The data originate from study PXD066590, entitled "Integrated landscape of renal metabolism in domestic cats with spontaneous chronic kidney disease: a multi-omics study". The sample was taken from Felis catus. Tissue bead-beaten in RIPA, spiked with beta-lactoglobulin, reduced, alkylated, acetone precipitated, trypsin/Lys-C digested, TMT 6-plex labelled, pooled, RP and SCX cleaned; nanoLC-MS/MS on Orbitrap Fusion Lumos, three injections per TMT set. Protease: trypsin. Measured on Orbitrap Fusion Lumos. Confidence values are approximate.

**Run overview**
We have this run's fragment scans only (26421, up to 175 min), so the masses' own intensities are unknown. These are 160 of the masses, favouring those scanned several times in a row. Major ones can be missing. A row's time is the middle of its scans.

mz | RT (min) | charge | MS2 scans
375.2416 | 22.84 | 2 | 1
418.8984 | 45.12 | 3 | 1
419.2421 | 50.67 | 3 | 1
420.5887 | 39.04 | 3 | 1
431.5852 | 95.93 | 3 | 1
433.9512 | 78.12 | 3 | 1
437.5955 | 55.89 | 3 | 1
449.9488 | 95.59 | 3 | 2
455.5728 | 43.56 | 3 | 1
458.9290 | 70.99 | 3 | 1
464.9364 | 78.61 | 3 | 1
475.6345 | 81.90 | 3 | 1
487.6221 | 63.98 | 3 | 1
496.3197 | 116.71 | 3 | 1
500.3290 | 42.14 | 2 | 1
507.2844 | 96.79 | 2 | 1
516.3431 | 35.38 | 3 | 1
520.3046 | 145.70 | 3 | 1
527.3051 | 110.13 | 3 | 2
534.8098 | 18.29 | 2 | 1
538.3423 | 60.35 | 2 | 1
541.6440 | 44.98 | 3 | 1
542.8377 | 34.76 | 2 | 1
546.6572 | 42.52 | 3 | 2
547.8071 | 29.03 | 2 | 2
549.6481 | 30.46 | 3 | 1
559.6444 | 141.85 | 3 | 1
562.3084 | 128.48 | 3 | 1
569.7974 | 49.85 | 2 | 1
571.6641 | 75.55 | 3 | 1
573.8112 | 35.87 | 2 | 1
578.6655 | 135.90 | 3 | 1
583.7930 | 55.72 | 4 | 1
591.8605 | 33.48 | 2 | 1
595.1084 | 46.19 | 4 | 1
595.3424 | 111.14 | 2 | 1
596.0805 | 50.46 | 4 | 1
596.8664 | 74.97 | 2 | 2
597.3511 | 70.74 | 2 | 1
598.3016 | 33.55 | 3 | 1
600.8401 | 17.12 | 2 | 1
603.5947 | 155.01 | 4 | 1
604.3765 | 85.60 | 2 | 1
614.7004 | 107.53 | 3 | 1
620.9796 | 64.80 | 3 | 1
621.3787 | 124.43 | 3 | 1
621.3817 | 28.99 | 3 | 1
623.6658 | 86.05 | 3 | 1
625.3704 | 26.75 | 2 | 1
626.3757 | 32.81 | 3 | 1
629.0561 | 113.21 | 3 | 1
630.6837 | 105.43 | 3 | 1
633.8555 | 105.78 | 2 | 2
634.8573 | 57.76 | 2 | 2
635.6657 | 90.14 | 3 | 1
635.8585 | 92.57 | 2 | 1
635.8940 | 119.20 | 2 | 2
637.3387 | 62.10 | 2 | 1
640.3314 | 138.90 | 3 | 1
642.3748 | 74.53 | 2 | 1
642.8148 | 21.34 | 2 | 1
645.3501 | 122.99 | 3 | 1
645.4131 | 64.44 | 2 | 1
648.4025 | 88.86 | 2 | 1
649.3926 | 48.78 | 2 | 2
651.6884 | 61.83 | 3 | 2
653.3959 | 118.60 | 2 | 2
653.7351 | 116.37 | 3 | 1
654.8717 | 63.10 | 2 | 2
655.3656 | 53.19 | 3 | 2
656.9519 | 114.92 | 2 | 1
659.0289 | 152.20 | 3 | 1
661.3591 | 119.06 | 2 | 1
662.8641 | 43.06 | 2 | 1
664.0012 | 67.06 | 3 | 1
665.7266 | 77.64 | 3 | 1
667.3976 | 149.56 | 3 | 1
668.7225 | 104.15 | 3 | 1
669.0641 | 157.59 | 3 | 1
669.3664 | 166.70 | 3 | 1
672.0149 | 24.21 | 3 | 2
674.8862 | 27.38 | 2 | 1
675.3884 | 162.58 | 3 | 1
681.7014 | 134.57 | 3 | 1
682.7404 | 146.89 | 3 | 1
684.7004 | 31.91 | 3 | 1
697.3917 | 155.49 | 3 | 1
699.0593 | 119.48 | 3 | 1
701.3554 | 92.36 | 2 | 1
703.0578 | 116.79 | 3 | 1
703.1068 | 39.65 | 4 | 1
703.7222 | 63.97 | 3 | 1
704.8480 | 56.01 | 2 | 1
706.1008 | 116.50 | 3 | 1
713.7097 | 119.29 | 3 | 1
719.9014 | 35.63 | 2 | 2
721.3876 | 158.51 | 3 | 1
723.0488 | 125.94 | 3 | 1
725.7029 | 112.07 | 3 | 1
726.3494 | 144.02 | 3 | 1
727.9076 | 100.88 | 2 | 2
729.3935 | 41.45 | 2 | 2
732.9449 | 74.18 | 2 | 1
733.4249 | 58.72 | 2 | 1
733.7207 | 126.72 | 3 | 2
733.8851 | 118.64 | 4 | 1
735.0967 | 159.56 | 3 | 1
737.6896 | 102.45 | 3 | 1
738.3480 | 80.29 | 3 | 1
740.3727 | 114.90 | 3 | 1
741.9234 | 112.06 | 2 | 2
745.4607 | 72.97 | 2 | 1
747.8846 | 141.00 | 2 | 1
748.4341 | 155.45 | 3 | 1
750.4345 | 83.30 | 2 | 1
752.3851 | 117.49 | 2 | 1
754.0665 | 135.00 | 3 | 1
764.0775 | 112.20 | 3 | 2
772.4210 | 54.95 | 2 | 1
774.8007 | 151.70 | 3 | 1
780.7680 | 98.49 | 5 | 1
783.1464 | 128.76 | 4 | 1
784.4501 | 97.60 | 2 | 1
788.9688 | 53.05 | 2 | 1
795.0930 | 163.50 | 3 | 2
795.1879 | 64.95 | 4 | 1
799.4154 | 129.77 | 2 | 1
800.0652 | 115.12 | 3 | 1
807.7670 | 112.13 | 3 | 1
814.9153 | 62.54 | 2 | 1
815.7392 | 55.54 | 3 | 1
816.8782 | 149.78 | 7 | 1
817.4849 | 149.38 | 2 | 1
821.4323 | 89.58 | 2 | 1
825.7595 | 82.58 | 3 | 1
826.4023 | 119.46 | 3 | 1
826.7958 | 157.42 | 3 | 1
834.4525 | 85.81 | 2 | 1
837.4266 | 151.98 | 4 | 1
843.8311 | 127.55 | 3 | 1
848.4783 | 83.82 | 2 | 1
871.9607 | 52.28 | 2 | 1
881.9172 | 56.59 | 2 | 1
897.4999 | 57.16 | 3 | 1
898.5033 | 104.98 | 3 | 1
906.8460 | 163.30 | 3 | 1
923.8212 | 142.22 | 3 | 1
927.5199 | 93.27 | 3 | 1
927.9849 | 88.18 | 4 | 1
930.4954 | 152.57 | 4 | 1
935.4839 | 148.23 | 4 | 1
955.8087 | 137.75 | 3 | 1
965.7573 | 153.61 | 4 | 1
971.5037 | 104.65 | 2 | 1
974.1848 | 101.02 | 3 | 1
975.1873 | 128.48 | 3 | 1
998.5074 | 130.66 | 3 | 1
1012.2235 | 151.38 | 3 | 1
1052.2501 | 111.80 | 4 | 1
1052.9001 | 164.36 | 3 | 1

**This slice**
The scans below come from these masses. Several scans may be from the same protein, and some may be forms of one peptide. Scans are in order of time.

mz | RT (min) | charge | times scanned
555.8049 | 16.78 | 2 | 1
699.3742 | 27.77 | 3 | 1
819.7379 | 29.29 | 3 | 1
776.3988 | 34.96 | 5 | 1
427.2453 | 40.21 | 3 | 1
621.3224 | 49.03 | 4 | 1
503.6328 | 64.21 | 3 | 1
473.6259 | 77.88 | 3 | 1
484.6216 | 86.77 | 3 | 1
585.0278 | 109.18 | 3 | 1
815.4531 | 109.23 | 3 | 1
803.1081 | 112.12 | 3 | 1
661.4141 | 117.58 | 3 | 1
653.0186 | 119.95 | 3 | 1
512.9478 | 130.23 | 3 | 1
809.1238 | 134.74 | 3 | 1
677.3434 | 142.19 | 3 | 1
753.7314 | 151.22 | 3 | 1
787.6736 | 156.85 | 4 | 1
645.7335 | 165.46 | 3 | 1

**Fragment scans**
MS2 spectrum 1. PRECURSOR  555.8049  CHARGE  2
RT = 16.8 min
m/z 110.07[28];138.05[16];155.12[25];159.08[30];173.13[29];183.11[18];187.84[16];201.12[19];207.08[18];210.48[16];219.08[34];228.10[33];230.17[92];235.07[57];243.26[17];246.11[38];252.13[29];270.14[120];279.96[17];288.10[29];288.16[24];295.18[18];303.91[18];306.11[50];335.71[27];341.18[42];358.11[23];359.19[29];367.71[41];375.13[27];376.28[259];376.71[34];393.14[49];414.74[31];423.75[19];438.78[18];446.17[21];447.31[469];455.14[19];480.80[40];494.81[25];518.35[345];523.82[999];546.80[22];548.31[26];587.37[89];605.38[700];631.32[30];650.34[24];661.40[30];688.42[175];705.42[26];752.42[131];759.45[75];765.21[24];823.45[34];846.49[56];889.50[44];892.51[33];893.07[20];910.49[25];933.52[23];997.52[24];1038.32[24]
Fragment matches: y1 376.28, y2 447.31, y3 518.35, y4 605.38, y5 752.42, y5++ 376.71, y6 823.45, y7 910.49, y8 997.52, b2 201.12, b3 288.16, b4 359.19, y4-H2O 587.37, y5-CH4SO 688.42, y5-H2O++ 367.71, y6-CH4SO 759.45, y7-CH4SO 846.49, y8-CH4SO 933.52, b2-H2O 183.11, b3-H2O 270.14, b4-H2O 341.18, a2 173.13, p-H2O++ 546.80, int(SA) 159.08, int(M(ox)S-CO) 207.08, int(AM(ox)) 219.08, int(SSA-H2O) 228.10, int(M(ox)S) 235.07, int(SSA) 246.11, int(SAM(ox)-H2O) 288.10, int(SAM(ox)) 306.11, int(SSAM(ox)) 393.14, cleaved tag 230.17
Sequence: LSSAM(ox)SAAK(tmt) [firm, 99%]

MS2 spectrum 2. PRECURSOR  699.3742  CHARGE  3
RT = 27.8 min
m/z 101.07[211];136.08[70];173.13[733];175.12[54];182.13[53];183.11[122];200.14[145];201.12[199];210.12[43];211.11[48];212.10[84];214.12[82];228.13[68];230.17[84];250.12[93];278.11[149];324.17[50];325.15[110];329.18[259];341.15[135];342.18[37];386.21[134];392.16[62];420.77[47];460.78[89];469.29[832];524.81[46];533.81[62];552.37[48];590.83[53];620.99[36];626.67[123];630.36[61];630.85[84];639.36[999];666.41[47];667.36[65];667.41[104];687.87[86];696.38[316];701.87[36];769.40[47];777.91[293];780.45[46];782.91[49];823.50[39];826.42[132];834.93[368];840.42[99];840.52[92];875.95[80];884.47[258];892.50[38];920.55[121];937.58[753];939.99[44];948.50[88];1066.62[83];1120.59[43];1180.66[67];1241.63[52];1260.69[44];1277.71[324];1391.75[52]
Fragment matches: y1 175.12, y3 386.21, y5 840.52, y5++ 420.77, y6 937.58, y6++ 469.29, y7 1066.62, y7++ 533.81, y8 1180.66, y8++ 590.83, y9 1277.71, y9++ 639.36, y10 1391.75, y10++ 696.38, y11++ 777.91, y12++ 834.93, y13++ 884.47, y14++ 948.50, b2 201.12, b3 329.18, y5-NH3 823.50, y6-NH3 920.55, y6-NH3++ 460.78, y7-H2O++ 524.81, y9-NH3 1260.69, y9-H2O++ 630.36, y9-NH3++ 630.85, y10-NH3++ 687.87, y11-NH3++ 769.40, y12-NH3++ 826.42, y13-NH3++ 875.95, y14-NH3++ 939.99, b2-H2O 183.11, a2 173.13, int(QV-CO) 200.14, int(NP) 212.10, int(VN) 214.12, int(QV) 228.13, int(NY-CO) 250.12, int(NY) 278.11, int(PNE) 341.15, int(QVN) 342.18, int(NYN) 392.16, int(PPK(tmt)) 552.37, int(PK(tmt)PN) 666.41, int(PNEPPK(tmt)) 892.50, imm. Q 101.07, imm. Y 136.08, cleaved tag 230.17
Sequence: SIQVNYNPNEPPK(tmt)PNR [firm, 99%]

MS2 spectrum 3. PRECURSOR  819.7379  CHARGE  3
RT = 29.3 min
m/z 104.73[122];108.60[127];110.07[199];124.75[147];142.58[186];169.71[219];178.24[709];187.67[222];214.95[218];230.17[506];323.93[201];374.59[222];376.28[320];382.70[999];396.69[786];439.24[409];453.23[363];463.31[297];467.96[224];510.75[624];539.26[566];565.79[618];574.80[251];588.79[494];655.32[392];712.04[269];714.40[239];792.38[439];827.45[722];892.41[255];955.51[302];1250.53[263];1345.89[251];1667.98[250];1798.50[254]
Fragment matches: y1 376.28, y2 463.31, y6 827.45, y7 955.51, b4 655.32, b5 792.38, b5++ 396.69, b6++ 453.23, b7++ 510.75, b8++ 539.26, b9++ 588.79, imm. H 110.07, cleaved tag 230.17
Sequence: (tmt)-C(cam)HAGHLN(deam)GVYYQGGSYSK(tmt) [firm, 99%]

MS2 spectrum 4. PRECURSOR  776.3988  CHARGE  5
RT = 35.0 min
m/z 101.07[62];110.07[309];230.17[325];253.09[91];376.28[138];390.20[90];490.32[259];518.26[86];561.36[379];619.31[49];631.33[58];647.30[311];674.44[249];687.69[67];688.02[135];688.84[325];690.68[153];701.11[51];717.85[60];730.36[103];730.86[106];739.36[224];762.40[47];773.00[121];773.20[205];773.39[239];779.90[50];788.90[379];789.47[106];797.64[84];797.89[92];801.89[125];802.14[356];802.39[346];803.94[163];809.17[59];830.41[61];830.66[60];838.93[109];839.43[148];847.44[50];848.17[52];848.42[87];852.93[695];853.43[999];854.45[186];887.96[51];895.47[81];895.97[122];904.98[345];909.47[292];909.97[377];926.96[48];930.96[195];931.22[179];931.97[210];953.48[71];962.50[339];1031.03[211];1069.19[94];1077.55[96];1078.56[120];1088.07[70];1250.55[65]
Fragment matches: y1 376.28, y2 490.32, y3 561.36, y4 674.44, y5 789.47, y7 1077.55, y10++ 803.94, y11++ 854.45, y12++ 904.98, y13++ 962.50, y14++ 1031.03, y14+++ 687.69, b1 390.20, b2 518.26, b3 647.30, b6++ 631.33, b7++ 688.84, b8++ 739.36, b9++ 788.90, b10++ 852.93, b11++ 909.47, b13+++ 690.68, y12-H2O++ 895.97, y15-H2O++ 1078.56, b8-H2O++ 730.36, b9-H2O++ 779.90, a3 619.31, p-NH3^5 773.00, int(HD) 253.09, imm. Q 101.07, imm. H 110.07, cleaved tag 230.17, y14+++ M+1 688.02, b8-H2O++ M+1 730.86, p-NH3^5 M+1 773.20, p-NH3^5 M+2 773.39, b10++ M+1 853.43, b11++ M+1 909.97
Sequence: (tmt)-C(cam)QEPC(cam)K(tmt)DTVQIHDTTGK(tmt)DC(cam)QDIANK(tmt) [firm, 99%]

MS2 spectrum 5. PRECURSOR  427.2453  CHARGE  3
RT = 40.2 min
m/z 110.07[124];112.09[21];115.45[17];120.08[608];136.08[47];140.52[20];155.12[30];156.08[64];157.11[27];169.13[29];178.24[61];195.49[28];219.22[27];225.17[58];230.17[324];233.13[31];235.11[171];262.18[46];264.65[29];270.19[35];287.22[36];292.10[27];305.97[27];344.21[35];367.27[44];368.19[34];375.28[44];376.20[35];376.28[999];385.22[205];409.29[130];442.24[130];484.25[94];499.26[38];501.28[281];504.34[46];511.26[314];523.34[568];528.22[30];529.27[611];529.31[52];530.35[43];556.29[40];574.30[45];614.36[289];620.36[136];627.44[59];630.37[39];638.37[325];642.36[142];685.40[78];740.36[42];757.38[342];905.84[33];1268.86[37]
Fragment matches: y1 376.28, y2 523.34, y2++ 262.18, y3 638.37, b2 270.19, b3 385.22, b4 442.24, b5 529.27, b6 642.36, b7 757.38, y3-H2O 620.36, b3-NH3 368.19, b5-H2O 511.26, b7-NH3 740.36, a5 501.28, a6 614.36, imm. R-NH3 112.09, imm. F 120.08, cleaved tag 230.17
Sequence: RLDGSLDFK(tmt) [firm, 99%]

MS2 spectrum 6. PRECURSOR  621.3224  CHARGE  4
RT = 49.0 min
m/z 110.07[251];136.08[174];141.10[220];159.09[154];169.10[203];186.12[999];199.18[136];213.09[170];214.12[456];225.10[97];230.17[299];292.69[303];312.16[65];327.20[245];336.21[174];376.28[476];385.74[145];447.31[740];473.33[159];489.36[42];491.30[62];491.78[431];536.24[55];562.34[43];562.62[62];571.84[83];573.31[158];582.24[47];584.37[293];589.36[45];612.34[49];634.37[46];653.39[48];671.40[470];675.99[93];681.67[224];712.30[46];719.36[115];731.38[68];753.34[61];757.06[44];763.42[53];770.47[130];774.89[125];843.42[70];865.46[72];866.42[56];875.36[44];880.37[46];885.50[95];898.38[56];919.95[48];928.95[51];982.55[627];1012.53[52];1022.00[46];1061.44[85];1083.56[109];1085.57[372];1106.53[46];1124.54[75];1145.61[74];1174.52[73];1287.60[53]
Fragment matches: y1 376.28, y2 447.31, y3 584.37, y3++ 292.69, y4 671.40, y4++ 336.21, y5 770.47, y5++ 385.74, y6 885.50, y7 982.55, y7++ 491.78, y8 1145.61, y8++ 573.31, y11++ 731.38, y12++ 774.89, y13++ 843.42, y13+++ 562.62, y15++ 928.95, y16++ 1022.00, y16+++ 681.67, y17+++ 719.36, y18+++ 757.06, b2 214.12, b3 327.20, y4-H2O 653.39, y15-H2O++ 919.95, a2 186.12, int(PD) 213.09, int(HS) 225.10, int(PDV) 312.16, int(PDVSH) 536.24, imm. H 110.07, imm. Y 136.08, imm. W 159.09, cleaved tag 230.17
Sequence: NVIIWGNHSSTQYPDVSHAK(tmt) [firm, 99%]

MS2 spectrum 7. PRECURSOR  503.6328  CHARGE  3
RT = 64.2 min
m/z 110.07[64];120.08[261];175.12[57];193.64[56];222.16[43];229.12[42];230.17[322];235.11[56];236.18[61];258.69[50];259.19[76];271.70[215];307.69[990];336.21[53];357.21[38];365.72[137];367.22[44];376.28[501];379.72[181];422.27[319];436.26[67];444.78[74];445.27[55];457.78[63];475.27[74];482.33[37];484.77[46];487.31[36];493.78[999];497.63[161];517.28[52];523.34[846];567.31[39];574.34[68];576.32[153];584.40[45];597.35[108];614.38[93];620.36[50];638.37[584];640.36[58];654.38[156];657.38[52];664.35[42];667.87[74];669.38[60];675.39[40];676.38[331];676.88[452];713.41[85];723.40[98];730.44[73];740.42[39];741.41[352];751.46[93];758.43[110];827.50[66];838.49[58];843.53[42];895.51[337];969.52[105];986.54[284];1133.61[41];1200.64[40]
Compared with scan 5, the neutral mass is about 229.16 Da heavier. Shared peaks include scan 5's y1, y2 and y3. Moved by the same mass: that scan's b3 to 614.38, b5 to 758.43, b7 to 986.54.
Fragment matches: y1 376.28, y2 523.34, y3 638.37, y4 751.46, y5 838.49, y6 895.51, b1++ 193.64, b3 614.38, b3++ 307.69, b4++ 336.21, b5 758.43, b5++ 379.72, b6++ 436.26, b7 986.54, b7++ 493.78, b8 1133.61, b8++ 567.31, y3-H2O 620.36, b2-NH3 482.33, b3-NH3 597.35, b4-NH3 654.38, b5-H2O 740.42, b5-NH3 741.41, b7-NH3 969.52, b7-H2O++ 484.77, a5 730.44, p-H2O+++ 497.63, int(LD) 229.12, imm. F 120.08, cleaved tag 230.17
Sequence: (tmt)-RLDGSLDFK(tmt) [firm, 99%]

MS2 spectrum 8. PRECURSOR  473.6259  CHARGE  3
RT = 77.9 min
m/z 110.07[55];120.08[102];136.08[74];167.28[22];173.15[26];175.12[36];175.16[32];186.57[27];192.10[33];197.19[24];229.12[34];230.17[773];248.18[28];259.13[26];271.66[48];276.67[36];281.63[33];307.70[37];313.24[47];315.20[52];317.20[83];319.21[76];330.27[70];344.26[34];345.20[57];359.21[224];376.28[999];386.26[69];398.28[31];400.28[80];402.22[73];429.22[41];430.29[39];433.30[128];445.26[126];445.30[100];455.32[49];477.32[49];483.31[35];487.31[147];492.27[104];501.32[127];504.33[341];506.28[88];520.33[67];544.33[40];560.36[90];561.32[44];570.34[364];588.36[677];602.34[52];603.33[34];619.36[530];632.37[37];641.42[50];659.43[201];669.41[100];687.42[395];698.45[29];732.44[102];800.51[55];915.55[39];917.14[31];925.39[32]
Fragment matches: none made
Sequence: no peptide assigned

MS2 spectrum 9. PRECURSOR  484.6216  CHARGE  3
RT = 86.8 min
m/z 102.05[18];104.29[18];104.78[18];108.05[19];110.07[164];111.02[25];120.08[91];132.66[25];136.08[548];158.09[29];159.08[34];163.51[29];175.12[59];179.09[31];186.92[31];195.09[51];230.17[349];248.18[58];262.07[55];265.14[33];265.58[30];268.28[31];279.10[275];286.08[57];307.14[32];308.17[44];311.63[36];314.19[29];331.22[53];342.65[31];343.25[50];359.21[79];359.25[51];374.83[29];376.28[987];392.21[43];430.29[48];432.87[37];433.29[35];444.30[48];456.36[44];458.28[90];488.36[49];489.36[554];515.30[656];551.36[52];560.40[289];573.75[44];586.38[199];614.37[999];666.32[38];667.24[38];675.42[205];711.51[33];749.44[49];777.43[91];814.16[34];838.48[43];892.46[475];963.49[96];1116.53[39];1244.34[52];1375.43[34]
Fragment matches: y1 376.28, y2 489.36, y3 560.40, y4 675.42, y5 838.48, b1 359.21, b2 458.28, b3 515.30, b4 614.37, b5 777.43, b6 892.46, b7 963.49, y1-NH3 359.25, a1 331.22, a2 430.29, a4 586.38, a5 749.44, int(YD) 279.10, imm. E 102.05, imm. Y 136.08, cleaved tag 230.17
Sequence: (tmt)-EVGVYDALK(tmt) [firm, 99%]

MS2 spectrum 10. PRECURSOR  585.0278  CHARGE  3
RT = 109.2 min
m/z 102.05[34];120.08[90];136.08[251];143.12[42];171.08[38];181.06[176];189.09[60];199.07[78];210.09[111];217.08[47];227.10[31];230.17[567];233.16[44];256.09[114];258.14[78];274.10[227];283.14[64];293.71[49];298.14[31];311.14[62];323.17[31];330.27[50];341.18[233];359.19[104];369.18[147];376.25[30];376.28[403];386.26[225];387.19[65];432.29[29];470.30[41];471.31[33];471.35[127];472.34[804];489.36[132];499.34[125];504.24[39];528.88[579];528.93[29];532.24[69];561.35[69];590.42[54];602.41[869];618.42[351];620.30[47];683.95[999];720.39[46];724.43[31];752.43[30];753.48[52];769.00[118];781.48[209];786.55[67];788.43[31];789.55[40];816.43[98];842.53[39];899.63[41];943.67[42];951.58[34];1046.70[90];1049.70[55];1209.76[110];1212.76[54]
Fragment matches: y1 376.28, y2 489.36, y3++ 293.71, y4 943.67, y4++ 472.34, y5++ 528.88, y6++ 602.41, y7++ 683.95, y9++ 769.00, b2 217.08, b3 274.10, b4 387.19, y2-H2O 471.35, b2-H2O 199.07, b3-H2O 256.09, b4-H2O 369.18, b5-H2O 532.24, a1 102.05, a2 189.09, a4 359.19, int(SGL) 258.14, int(YF-CO) 283.14, int(YF) 311.14, int(FIK(tmt)) 618.42, int(YFIK(tmt)) 781.48, imm. F 120.08, imm. Y 136.08, cleaved tag 230.17
Sequence: ESGLYFIK(tmt)PLK(tmt) [firm, 99%]

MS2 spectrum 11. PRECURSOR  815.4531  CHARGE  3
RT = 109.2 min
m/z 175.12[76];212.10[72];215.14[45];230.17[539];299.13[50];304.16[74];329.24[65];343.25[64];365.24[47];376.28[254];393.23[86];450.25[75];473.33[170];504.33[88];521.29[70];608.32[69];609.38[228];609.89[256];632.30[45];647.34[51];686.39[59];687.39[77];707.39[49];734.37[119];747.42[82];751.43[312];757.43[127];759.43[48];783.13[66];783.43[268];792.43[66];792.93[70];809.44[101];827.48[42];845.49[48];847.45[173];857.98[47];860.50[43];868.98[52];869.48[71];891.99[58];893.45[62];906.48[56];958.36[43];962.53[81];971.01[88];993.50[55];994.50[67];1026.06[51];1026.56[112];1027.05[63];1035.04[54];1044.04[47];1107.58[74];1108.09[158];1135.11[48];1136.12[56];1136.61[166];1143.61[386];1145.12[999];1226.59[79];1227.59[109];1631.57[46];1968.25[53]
Fragment matches: y1 376.28, y2 504.33, y4 747.42, y5 860.50, y6++ 609.38, y11++ 868.98, y15++ 1026.06, b1 393.23, b2 450.25, b3 521.29, b4 608.32, b5 707.39, b7 893.45, b10 1226.59, b11++ 792.43, a1 365.24, p-NH3+++ 809.44, cleaved tag 230.17, y6++ M+1 609.89, y11++ M+1 869.48, y15++ M+1 1026.56, b10 M+1 1227.59
Sequence: (tmt)-YGASVGEFADK(tmt)LNEQK(tmt) isolated at M+1 [firm, 99%]

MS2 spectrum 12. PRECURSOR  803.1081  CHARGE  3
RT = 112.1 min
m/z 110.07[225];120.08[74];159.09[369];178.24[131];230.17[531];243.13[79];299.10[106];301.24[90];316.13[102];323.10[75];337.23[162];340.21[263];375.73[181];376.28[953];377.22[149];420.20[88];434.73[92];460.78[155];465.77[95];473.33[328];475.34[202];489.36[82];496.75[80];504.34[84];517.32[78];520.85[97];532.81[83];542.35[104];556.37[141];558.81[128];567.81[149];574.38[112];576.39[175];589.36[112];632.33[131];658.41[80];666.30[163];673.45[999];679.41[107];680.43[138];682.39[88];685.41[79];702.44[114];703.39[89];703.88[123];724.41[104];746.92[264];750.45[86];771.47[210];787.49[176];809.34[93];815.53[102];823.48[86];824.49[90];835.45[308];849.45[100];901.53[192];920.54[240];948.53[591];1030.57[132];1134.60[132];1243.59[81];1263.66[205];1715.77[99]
Fragment matches: none made
Sequence: unidentified

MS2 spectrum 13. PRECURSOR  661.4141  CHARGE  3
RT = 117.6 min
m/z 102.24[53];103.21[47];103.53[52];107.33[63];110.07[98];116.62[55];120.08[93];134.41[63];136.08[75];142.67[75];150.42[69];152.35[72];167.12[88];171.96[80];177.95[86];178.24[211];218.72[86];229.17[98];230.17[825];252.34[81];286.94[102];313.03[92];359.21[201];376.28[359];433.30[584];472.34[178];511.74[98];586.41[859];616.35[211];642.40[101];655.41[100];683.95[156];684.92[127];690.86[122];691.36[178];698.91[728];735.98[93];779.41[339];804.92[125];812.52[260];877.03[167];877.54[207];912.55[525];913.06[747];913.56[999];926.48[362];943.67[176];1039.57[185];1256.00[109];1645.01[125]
Compared with scan 10, the neutral mass is about 229.16 Da heavier. Recurring here: that scan's y1, y4, y4++ and y7++. Moved by the same mass: that scan's b4 to 616.35.
Fragment matches: y1 376.28, y3 586.41, y4 943.67, y4++ 472.34, y7++ 683.95, y10++ 812.52, b1 359.21, b4 616.35, b5 779.41, b6 926.48, b7 1039.57, b8++ 698.91, p-H2O+++ 655.41, imm. F 120.08, imm. Y 136.08, cleaved tag 230.17
Sequence: (tmt)-ESGLYFIK(tmt)PLK(tmt) [firm, 99%]

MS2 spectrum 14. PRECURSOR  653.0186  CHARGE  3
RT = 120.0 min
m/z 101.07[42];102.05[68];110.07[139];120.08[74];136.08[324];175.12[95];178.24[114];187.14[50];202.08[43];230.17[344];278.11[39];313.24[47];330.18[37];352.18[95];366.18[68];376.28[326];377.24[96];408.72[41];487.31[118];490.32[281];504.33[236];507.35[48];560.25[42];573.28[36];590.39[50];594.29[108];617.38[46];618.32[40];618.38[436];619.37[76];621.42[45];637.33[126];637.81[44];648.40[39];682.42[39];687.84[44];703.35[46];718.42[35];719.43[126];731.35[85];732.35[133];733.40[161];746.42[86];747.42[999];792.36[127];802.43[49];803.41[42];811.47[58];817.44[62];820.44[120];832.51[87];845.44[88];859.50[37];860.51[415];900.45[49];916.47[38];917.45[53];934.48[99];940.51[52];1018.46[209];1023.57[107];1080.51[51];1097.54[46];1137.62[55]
Fragment matches: y1 376.28, y2 504.33, y4 733.40, y5 820.44, y6 934.48, y7 1097.54, b1 377.24, b2 490.32, b3 618.38, b4 747.42, b5 860.51, b6 1023.57, b7 1137.62, y2-NH3 487.31, y5-H2O 802.43, y5-NH3 803.41, y6-H2O 916.47, y6-NH3 917.45, y7-NH3 1080.51, a3 590.39, a4 719.43, a5 832.51, int(NS) 202.08, int(YN) 278.11, imm. Q 101.07, imm. E 102.05, imm. F 120.08, imm. Y 136.08, cleaved tag 230.17
Sequence: (tmt)-FLQEIYNSNN(deam)QK(tmt) [firm, 98%]

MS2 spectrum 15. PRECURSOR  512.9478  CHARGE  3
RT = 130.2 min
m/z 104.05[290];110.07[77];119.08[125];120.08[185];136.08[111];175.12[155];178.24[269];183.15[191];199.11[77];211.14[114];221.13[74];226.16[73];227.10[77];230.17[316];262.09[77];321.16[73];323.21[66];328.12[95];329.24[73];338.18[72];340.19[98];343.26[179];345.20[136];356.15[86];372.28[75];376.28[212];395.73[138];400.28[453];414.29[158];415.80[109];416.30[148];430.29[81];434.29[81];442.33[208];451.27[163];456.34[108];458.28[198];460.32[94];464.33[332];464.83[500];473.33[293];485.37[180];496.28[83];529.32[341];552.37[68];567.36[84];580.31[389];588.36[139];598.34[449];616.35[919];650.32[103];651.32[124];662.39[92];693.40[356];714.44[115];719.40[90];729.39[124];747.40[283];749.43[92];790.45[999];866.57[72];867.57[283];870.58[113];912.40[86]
Fragment matches: y1 175.12, y2 338.18, y3 451.27, y4 580.31, y5 693.40, y6 790.45, y6++ 395.73, b1 345.20, b2 458.28, b3 529.32, b4 616.35, b5 747.40, y2-NH3 321.16, b4-H2O 598.34, b5-H2O 729.39, a2 430.29, a4 588.36, a5 719.40, int(PL-CO) 183.15, int(PL) 211.14, int(PLE) 340.19, imm. M 104.05, imm. Y 136.08, cleaved tag 230.17
Sequence: (tmt)-DIASMPLELYR [firm, 99%]

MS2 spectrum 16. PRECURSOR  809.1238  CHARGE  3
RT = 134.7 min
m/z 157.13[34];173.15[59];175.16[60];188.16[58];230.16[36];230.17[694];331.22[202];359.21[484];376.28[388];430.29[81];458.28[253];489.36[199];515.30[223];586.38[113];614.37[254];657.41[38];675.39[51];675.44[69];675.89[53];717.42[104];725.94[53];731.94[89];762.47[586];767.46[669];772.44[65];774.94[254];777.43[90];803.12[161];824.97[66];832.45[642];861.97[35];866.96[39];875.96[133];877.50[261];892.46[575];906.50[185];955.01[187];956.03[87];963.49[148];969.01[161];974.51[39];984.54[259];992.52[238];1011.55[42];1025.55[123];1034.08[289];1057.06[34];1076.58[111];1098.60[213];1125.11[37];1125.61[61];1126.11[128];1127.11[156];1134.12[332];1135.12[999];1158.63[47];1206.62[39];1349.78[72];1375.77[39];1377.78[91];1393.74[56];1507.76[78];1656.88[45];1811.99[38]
Compared with scan 9, the neutral mass is about 973.51 Da heavier. The peaks in common include scan 9's b2, b3, b4, b5, b6, b7, y1 and y2. Moved by the same mass: scan 9's y5 to 1811.99 (y11 here).
Fragment matches: y1 376.28, y2 489.36, y3 675.44, y4 762.47, y5 877.50, y6 992.52, y7 1349.78, y7++ 675.39, y8++ 731.94, y9++ 767.46, y10++ 824.97, y11 1811.99, y11++ 906.50, y12++ 956.03, y13++ 984.54, y14++ 1034.08, b1 359.21, b2 458.28, b3 515.30, b4 614.37, b5 777.43, b6 892.46, b7 963.49, b8 1076.58, b9++ 717.42, b10++ 774.94, b11++ 832.45, b12++ 875.96, b13++ 969.01, b14++ 1025.55, y6-H2O 974.51, b12-H2O++ 866.96, a1 331.22, a2 430.29, a4 586.38, p-H2O+++ 803.12, int(DALK(tmt)) 657.41, cleaved tag 230.17, y7++ M+1 675.89
Sequence: (tmt)-EVGVYDALK(tmt)DDSWLK(tmt) [firm, 99%]

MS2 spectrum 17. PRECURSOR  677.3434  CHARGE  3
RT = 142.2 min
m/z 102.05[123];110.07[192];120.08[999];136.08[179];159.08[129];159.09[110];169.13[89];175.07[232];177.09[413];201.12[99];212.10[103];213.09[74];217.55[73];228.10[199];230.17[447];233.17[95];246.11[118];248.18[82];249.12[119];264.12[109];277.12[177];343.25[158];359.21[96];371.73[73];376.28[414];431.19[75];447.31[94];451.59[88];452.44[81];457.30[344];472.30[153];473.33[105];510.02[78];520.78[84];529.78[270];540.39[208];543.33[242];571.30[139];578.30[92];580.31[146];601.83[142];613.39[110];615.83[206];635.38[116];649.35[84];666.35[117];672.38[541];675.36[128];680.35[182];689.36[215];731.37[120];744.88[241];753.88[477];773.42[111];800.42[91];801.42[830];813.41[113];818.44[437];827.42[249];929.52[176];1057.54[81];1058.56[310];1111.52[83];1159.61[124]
Fragment matches: y2 177.09, y3 264.12, b6 929.52, b7 1058.56, b7++ 529.78, b8 1159.61, b8++ 580.31, b9++ 615.83, b10++ 689.36, b11++ 753.88, b12++ 827.42, y2-H2O 159.08, y3-H2O 246.11, b7-H2O++ 520.78, b8-H2O++ 571.30, b10-H2O++ 680.35, b11-H2O++ 744.88, a1 102.05, imm. F 120.08, cleaved tag 230.17
Sequence: ELAEEK(tmt)ETAFEFLSSA [firm, 99%]

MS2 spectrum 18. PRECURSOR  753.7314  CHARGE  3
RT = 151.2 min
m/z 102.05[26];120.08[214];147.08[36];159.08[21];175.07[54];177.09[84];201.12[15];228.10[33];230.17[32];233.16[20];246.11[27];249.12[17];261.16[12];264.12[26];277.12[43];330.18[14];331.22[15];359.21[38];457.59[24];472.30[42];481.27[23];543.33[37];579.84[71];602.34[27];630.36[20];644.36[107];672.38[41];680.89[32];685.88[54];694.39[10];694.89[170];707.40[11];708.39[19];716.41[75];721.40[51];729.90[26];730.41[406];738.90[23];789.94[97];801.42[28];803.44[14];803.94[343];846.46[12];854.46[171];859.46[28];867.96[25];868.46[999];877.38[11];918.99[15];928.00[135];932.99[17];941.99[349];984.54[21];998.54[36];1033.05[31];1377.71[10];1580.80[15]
Against scan 17, the neutral mass is about 229.16 Da heavier. Shared peaks include scan 17's y2 and y3. Moved by the same mass, divided by the ion's charge: that scan's b7++ to 644.36, b8++ to 694.89, b9++ to 730.41, b10++ to 803.94, b11++ to 868.46.
Fragment matches: y2 177.09, y3 264.12, b1 359.21, b2 472.30, b3 543.33, b4 672.38, b5 801.42, b6++ 579.84, b7++ 644.36, b8++ 694.89, b9++ 730.41, b10++ 803.94, b11++ 868.46, b12++ 941.99, b13++ 998.54, y2-H2O 159.08, y3-H2O 246.11, b8-H2O++ 685.88, b9-H2O++ 721.40, b11-H2O++ 859.46, b12-H2O++ 932.99, b14-H2O++ 1033.05, a1 331.22, int(SS-CO) 147.08, int(SS) 175.07, int(LS) 201.12, int(FL-CO) 233.16, int(FE-CO) 249.12, int(FL) 261.16, int(FE) 277.12, imm. E 102.05, imm. F 120.08, cleaved tag 230.17
Sequence: (tmt)-ELAEEK(tmt)ETAFEFLSSA [firm, 99%]

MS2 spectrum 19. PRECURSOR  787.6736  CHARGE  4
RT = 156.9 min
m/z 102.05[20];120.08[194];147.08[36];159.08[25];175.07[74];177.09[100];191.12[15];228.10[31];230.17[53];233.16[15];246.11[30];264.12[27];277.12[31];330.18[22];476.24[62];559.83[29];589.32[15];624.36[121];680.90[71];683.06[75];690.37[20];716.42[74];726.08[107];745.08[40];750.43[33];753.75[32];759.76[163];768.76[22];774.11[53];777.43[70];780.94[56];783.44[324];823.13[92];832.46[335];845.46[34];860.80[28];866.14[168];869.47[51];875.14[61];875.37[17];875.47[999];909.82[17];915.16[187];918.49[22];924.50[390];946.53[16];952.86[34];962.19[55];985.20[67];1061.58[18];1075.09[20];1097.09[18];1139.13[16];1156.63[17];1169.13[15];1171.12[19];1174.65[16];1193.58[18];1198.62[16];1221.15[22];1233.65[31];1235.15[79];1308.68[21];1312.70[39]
Against scan 18, the neutral mass is about 888.49 Da heavier. Shared peaks include that scan's y2 and y3. Shifted by that mass, divided by the ion's charge: scan 18's b8++ to 1139.13 (b14++ here), b9++ to 1174.65 (b15++ here), b11++ to 1312.70 (b17++ here).
Fragment matches: y2 177.09, y3 264.12, b2 476.24, b3 589.32, b4 690.37, b6++ 559.83, b7++ 624.36, b8++ 680.90, b9++ 716.42, b10++ 780.94, b11++ 845.46, b12+++ 683.06, b13+++ 726.08, b14++ 1139.13, b14+++ 759.76, b15++ 1174.65, b15+++ 783.44, b16+++ 832.46, b17++ 1312.70, b17+++ 875.47, b18+++ 924.50, b19+++ 962.19, y2-H2O 159.08, y3-H2O 246.11, y18-NH3++ 1221.15, int(SS-CO) 147.08, int(SS) 175.07, int(FE) 277.12, imm. E 102.05, imm. F 120.08, cleaved tag 230.17
Sequence: (tmt)-MDLTAK(tmt)ELAEEK(tmt)ETAFEFLSSA [firm, 99%]

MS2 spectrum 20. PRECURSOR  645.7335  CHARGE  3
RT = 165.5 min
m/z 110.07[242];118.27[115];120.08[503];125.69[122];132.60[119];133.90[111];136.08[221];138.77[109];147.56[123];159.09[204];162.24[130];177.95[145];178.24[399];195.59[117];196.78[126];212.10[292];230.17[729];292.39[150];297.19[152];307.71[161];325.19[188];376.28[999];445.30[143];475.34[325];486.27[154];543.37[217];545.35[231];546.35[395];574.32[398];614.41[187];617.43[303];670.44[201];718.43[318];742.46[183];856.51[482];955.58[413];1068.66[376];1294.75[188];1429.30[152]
Fragment matches: none made
Sequence: not identified

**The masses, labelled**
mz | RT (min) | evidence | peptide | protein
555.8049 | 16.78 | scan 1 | LSSAM(ox)SAAK(tmt) | MDH1
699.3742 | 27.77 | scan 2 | SIQVNYNPNEPPK(tmt)PNR | FGG
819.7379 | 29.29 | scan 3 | (tmt)-C(cam)HAGHLN(deam)GVYYQGGSYSK(tmt) | FGG
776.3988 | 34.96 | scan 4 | (tmt)-C(cam)QEPC(cam)K(tmt)DTVQIHDTTGK(tmt)DC(cam)QDIANK(tmt) | a variant or close relative of FGG
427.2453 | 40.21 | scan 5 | RLDGSLDFK(tmt) | FGG
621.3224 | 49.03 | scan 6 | NVIIWGNHSSTQYPDVSHAK(tmt) | MDH1
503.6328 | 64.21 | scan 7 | (tmt)-RLDGSLDFK(tmt) | FGG
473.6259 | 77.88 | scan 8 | unknown | -
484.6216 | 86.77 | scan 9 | (tmt)-EVGVYDALK(tmt) | MDH1
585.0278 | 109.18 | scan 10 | ESGLYFIK(tmt)PLK(tmt) | FGG
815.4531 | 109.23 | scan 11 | (tmt)-YGASVGEFADK(tmt)LNEQK(tmt) isolated at M+1 | ATP5PB
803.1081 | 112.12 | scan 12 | unknown | -
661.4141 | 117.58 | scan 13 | (tmt)-ESGLYFIK(tmt)PLK(tmt) | FGG
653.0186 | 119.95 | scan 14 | (tmt)-FLQEIYNSNN(deam)QK(tmt) | FGG
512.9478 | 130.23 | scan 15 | (tmt)-DIASMPLELYR | COL6A2
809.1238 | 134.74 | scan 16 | (tmt)-EVGVYDALK(tmt)DDSWLK(tmt) | MDH1
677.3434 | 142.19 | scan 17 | ELAEEK(tmt)ETAFEFLSSA | MDH1
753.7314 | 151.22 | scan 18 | (tmt)-ELAEEK(tmt)ETAFEFLSSA | MDH1
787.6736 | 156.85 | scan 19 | (tmt)-MDLTAK(tmt)ELAEEK(tmt)ETAFEFLSSA | MDH1
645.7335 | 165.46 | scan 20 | unknown | -

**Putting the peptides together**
- Scans 1, 6, 9, 16, 17, 18 and 19: 6 peptides of Malate dehydrogenase, cytoplasmic (MDH1, Q7YRU4). These scans cover residues 180-199, 206-220, 240-248 and 313-334 of its 334 residues.
- Scans 2, 3, 4, 5, 7, 10, 13 and 14: 6 peptides of Fibrinogen C-terminal domain-containing protein (FGG, A0ABI7YZQ5) or of its close relatives.